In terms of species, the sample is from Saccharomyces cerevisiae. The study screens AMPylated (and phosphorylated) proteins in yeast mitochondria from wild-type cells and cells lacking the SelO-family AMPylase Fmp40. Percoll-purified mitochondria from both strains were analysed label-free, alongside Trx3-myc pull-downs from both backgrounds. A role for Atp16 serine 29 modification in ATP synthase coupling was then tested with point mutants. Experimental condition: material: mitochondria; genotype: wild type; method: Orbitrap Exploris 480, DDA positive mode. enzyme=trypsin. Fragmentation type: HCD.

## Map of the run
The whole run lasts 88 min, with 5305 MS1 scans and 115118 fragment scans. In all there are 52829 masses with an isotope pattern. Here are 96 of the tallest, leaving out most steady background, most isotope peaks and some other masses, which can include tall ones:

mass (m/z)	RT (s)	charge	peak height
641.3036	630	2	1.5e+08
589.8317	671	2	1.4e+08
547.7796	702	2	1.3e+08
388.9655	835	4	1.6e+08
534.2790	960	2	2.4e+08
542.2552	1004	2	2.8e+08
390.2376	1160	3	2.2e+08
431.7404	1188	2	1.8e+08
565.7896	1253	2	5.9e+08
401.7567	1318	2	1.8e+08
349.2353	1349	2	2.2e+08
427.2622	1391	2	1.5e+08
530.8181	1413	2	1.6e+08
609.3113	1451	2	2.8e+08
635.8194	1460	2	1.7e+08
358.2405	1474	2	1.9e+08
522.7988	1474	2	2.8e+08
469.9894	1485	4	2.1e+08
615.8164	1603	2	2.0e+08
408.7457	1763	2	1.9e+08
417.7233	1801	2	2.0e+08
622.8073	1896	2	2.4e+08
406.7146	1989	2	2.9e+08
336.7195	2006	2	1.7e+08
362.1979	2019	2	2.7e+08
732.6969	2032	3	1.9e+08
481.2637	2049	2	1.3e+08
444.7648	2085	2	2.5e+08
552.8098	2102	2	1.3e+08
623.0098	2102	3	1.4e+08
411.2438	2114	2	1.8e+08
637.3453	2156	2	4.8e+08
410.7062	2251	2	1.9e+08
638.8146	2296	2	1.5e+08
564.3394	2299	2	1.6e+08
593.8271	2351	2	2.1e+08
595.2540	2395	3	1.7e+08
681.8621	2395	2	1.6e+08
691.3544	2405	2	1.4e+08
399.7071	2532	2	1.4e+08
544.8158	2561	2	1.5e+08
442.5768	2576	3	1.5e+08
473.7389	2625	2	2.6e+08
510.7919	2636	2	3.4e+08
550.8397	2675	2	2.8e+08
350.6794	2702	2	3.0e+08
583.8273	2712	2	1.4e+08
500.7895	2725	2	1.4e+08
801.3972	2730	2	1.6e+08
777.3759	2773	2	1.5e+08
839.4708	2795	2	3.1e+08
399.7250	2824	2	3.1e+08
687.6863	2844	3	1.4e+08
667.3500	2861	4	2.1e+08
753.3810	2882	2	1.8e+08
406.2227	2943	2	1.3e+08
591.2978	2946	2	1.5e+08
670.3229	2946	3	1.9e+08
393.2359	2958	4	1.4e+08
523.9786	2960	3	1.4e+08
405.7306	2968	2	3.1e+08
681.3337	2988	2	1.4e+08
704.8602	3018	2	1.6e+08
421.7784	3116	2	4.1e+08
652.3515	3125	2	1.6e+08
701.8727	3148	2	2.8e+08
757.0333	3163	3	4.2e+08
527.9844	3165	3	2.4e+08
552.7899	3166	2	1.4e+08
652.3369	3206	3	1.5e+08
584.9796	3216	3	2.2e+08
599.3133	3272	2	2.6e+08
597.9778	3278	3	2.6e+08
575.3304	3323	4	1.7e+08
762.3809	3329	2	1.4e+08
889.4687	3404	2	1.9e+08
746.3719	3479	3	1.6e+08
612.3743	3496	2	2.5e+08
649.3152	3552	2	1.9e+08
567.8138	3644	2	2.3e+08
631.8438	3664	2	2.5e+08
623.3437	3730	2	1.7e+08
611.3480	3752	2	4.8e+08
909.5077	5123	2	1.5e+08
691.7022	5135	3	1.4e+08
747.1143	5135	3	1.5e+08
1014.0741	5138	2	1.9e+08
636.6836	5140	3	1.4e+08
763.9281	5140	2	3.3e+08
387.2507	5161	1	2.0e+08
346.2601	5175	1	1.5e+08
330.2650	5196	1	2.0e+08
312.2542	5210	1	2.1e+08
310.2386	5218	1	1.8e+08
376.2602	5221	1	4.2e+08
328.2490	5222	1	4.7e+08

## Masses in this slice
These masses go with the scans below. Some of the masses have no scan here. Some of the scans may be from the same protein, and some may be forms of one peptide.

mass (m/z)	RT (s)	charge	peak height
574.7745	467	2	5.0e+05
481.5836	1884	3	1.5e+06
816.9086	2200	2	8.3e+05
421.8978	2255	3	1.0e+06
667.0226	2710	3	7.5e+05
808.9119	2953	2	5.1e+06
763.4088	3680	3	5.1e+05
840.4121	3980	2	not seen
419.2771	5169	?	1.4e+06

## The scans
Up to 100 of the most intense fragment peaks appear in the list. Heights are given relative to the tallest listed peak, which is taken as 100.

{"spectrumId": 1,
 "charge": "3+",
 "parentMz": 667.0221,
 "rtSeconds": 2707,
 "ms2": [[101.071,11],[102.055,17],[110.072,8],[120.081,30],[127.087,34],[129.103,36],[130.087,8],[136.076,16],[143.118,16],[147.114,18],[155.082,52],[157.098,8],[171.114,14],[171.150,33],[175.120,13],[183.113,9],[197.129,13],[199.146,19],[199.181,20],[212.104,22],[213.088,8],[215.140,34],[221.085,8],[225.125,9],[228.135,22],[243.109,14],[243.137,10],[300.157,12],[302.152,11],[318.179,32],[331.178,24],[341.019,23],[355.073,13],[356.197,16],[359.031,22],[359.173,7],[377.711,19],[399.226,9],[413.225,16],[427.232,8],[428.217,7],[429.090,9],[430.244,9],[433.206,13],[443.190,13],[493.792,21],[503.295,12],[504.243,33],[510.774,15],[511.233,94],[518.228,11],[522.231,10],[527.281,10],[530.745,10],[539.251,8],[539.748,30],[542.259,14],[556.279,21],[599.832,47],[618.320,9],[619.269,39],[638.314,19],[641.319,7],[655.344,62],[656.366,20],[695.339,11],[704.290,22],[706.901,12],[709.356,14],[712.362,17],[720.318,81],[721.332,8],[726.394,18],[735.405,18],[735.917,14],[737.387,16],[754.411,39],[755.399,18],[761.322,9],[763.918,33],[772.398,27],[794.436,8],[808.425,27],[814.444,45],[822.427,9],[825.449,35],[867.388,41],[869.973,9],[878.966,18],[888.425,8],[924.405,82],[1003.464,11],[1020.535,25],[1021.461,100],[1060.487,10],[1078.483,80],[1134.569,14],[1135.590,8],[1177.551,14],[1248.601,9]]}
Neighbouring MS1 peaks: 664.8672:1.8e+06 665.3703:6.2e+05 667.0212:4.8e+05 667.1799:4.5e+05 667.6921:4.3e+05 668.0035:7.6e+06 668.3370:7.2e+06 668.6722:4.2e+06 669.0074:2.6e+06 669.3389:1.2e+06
Peptide: ELETGGTLPDLSISRPSAR
How sure: secure
Peak annotations:
  102.055 a1
  175.120 y1
  215.140 a2
  225.125 b2-H2O
  243.137 b2
  430.244 y4
  493.792 y9^2+
  599.832 y11^2+
  656.366 y12^2+
  706.901 y13^2+
  726.394 y14-H2O^2+
  735.405 y14^2+
  755.399 y15-NH3^2+
  763.918 y15^2+
  814.444 y16^2+
  869.973 y17-H2O^2+
  878.966 y17^2+

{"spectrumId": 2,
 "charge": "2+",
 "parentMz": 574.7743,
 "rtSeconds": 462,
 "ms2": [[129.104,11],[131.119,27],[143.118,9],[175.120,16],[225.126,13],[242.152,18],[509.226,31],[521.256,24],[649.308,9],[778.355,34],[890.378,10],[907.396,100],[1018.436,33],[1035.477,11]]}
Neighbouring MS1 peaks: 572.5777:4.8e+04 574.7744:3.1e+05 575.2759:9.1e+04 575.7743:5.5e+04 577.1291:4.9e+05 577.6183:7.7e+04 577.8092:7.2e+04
Peptide: LQEEQTNMR
How sure: secure
Peak annotations:
  175.120 y1
  225.126 b2-NH3
  242.152 b2
  509.226 y8-H2O^2+
  521.256 y4
  649.308 y5
  778.355 y6
  890.378 y7-NH3
  907.396 y7
  1018.436 y8-NH3

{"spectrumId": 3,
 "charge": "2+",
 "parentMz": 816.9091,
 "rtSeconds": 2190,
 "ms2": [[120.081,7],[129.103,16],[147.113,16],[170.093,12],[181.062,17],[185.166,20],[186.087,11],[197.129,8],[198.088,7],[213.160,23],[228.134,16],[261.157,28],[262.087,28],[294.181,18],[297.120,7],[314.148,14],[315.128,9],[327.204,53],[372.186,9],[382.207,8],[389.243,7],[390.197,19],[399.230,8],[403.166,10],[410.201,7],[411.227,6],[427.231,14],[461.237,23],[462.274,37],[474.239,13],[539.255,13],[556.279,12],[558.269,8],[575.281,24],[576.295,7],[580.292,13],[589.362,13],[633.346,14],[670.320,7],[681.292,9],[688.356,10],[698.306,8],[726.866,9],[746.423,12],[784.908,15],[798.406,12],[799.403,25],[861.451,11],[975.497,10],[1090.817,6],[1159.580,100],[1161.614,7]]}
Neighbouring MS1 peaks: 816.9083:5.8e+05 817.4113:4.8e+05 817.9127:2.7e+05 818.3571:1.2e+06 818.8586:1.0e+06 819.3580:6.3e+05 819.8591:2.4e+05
Peptide: VLNM[+15.9949]PSNDLGNPAFK
How sure: secure
Peak annotations:
  120.081 immonium F
  129.103 y1-H2O
  147.113 y1
  185.166 a2
  213.160 b2
  228.134 internal LN
  262.087 internal NM[+15.9949]
  294.181 y2
  327.204 b3
  382.207 internal LGNP
  462.274 y4
  474.239 b4
  580.292 y11^2+
  633.346 y6
  746.423 y7
  784.908 precursor-CH4SO^2+
  861.451 y8
  975.497 y9
  1159.580 y11

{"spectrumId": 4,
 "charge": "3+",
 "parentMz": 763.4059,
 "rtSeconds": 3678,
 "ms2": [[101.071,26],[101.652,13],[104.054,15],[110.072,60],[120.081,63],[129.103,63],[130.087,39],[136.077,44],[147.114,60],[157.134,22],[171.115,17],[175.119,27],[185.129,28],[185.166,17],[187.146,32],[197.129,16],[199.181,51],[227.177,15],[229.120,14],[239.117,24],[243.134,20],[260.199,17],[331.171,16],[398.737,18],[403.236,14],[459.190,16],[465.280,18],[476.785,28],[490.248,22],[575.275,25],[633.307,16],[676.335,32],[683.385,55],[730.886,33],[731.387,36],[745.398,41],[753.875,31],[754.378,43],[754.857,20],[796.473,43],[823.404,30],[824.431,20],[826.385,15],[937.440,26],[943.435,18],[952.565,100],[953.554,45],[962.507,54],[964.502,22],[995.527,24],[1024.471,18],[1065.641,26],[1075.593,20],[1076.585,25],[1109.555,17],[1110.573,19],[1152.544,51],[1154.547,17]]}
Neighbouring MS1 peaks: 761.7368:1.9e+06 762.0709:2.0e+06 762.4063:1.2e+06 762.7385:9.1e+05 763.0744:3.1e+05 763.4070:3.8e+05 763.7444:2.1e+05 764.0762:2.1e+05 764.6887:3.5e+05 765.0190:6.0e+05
Peptide: RAELVNLVGLAGASNFTGDQQK
How sure: secure
Peak annotations:
  101.071 immonium Q
  120.081 immonium F
  129.103 y1-H2O
  130.087 y1-NH3
  147.114 y1
  398.737 b7^2+
  403.236 y3
  476.785 b9^2+
  575.275 y5
  676.335 y6
  683.385 b6
  796.473 b7
  823.404 y7
  937.440 y8
  952.565 b9
  1024.471 y9
  1065.641 b10
  1152.544 y11

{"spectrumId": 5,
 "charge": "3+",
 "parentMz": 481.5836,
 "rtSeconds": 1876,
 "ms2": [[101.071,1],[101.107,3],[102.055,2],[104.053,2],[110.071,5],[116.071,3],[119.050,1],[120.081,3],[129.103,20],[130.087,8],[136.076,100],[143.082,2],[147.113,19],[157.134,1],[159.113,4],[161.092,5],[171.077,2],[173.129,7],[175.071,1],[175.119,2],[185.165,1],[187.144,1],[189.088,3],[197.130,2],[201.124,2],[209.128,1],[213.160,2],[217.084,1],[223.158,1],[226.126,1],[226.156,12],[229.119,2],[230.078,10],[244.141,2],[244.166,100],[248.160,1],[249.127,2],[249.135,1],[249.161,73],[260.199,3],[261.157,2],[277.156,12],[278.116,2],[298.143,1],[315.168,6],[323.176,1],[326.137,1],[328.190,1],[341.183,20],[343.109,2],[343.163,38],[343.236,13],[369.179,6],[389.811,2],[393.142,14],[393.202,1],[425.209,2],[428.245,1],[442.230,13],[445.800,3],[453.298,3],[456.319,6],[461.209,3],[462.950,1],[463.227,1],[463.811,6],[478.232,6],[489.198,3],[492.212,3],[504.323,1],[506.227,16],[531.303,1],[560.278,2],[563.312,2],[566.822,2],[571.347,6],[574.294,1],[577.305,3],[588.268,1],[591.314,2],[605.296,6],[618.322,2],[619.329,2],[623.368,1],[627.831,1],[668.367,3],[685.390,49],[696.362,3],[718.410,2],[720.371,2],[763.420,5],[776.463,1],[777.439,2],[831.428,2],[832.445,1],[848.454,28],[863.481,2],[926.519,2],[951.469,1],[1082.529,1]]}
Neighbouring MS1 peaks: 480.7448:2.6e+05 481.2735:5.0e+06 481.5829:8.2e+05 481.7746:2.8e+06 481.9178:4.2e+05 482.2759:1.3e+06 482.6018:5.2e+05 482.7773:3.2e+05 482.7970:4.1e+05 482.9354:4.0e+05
Peptide: TSEAQAHVDIMLK
How sure: probable
Peak annotations:
  101.071 immonium Q
  101.107 immonium K
  102.055 immonium E
  104.053 immonium M
  110.071 immonium H
  129.103 y1-H2O
  130.087 y1-NH3
  147.113 y1
  161.092 a2
  171.077 b2-H2O
  189.088 b2
  260.199 y2
  428.245 y7^2+
  461.209 b9-H2O^2+
  504.323 y4
  563.312 y10^2+
  588.268 b6
  619.329 y11-NH3^2+
  627.831 y11^2+
  718.410 y6
  926.519 y8

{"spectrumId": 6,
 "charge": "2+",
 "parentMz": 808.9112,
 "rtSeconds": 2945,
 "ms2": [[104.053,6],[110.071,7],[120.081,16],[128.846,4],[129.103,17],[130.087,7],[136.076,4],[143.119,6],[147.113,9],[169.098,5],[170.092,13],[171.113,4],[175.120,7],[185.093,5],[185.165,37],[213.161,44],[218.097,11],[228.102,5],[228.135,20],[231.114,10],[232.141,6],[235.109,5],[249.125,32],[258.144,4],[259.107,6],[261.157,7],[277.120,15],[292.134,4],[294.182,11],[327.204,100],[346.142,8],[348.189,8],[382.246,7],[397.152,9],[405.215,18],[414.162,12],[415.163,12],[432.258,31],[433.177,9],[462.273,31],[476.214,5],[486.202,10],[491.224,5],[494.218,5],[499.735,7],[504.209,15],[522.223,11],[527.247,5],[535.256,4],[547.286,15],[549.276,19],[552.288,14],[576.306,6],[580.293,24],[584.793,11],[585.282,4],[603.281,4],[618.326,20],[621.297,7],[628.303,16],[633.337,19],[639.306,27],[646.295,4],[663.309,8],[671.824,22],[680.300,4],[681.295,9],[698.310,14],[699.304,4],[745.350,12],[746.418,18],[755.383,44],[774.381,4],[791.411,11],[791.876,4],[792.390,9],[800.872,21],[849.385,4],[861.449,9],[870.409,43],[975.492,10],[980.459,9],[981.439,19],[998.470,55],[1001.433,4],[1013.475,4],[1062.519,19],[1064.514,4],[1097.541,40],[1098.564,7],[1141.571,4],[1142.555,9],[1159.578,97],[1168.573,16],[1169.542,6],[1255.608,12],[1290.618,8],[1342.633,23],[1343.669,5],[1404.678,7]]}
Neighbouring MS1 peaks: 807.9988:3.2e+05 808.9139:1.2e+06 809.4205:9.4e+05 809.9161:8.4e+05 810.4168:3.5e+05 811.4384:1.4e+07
Relative to scan 3, this peptide measures about 16.00 Da lighter. The peaks in common include that scan's y2, y4, y6, y7, y8, y9, y11 and y11^2+.
Peptide: VLNMPSNDLGNPAFK
How sure: secure
Peak annotations:
  104.053 immonium M
  120.081 immonium F
  129.103 y1-H2O
  130.087 y1-NH3
  147.113 y1
  185.165 a2
  213.161 b2
  294.182 y2
  327.204 b3
  414.162 internal PSND
  462.273 y4
  527.247 internal PSNDL
  580.293 y11^2+
  633.337 y6
  746.418 y7
  861.449 y8
  975.492 y9
  1062.519 y10
  1141.571 y11-H2O
  1142.555 y11-NH3
  1159.578 y11
  1290.618 y12

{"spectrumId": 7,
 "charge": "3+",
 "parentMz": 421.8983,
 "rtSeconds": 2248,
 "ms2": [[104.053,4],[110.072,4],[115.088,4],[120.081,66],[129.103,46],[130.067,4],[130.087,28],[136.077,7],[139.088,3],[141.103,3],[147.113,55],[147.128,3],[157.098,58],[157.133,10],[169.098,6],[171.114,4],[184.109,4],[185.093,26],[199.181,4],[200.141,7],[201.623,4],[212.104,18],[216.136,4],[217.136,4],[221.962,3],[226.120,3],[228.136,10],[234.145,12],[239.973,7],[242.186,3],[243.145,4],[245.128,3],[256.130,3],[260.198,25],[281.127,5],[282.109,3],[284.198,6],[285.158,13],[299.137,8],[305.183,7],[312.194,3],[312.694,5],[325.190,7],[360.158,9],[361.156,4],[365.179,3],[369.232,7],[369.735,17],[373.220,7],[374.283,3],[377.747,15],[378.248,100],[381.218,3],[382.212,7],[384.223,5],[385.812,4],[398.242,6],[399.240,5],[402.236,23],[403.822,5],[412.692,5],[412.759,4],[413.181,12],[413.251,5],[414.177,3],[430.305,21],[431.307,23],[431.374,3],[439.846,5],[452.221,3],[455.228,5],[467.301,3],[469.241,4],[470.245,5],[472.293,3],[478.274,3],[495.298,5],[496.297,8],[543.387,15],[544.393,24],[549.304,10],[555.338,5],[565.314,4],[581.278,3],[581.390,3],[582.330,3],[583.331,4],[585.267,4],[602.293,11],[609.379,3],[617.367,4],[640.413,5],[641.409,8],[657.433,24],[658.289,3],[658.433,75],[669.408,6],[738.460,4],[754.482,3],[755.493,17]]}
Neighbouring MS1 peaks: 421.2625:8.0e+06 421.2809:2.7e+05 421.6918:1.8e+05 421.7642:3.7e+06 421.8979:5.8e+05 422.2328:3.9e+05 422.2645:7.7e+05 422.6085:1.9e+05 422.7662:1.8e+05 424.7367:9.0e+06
Peptide: KNPDFIFPASK
How sure: secure
Peak annotations:
  120.081 immonium F
  129.103 y1-H2O
  130.087 y1-NH3
  147.113 y1
  201.623 y4^2+
  216.136 y2-H2O
  226.120 b2-NH3
  234.145 y2
  243.145 b2
  256.130 internal PAS
  305.183 y3
  360.158 internal PDF
  384.223 y4-H2O
  402.236 y4
  455.228 b4
  549.304 y5
  585.267 b5-NH3
  602.293 b5
Apparently also in the isolation window: SPNLGILK, 2+, precursor 421.26. Ions: b2 185.093, y2 260.198, b3 299.137, y4 430.305, b5 469.241, y5 543.387, b6 582.330, y6 657.433, y7 754.482

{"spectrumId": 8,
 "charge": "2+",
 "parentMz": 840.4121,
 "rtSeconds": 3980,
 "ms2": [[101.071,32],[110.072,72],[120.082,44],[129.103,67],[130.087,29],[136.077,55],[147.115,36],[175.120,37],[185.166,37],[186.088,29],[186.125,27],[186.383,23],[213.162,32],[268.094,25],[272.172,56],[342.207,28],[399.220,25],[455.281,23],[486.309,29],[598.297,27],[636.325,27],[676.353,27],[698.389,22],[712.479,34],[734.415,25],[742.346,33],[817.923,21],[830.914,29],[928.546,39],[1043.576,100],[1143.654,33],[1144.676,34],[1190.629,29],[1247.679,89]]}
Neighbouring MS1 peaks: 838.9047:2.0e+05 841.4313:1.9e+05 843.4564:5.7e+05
Peptide: DSTEGFDTDIITLPR
How sure: secure
Peak annotations:
  120.082 immonium F
  175.120 y1
  272.172 y2
  342.207 internal DII
  486.309 y4
  712.479 y6
  928.546 y8
  1043.576 y9
  1190.629 y10
  1247.679 y11

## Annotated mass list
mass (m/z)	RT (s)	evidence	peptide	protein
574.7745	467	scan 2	LQEEQTNMR	MSM1
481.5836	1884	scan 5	TSEAQAHVDIMLK	DIA4
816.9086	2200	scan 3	VLNM[+15.9949]PSNDLGNPAFK	DIA4
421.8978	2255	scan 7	KNPDFIFPASK	MSM1
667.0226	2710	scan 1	ELETGGTLPDLSISRPSAR	MSM1
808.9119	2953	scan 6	VLNMPSNDLGNPAFK	DIA4
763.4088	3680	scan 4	RAELVNLVGLAGASNFTGDQQK	FBP1
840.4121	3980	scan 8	DSTEGFDTDIITLPR	FBP1
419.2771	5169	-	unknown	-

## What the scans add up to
- Scans 1, 2 and 7: 3 peptides of Methionine--tRNA ligase, mitochondrial (MSM1, P22438). These scans cover residues 194-204, 211-229 and 566-574 of its 575 residues.
- Scans 3, 5 and 6: 2 peptides of Serine--tRNA ligase, mitochondrial (DIA4, P38705). These scans cover residues 152-164 and 341-355 of its 446 residues.
- Scans 4 and 8: 2 peptides of Fructose-1,6-bisphosphatase (FBP1, P09201). These scans cover residues 11-25 and 61-82 of its 348 residues.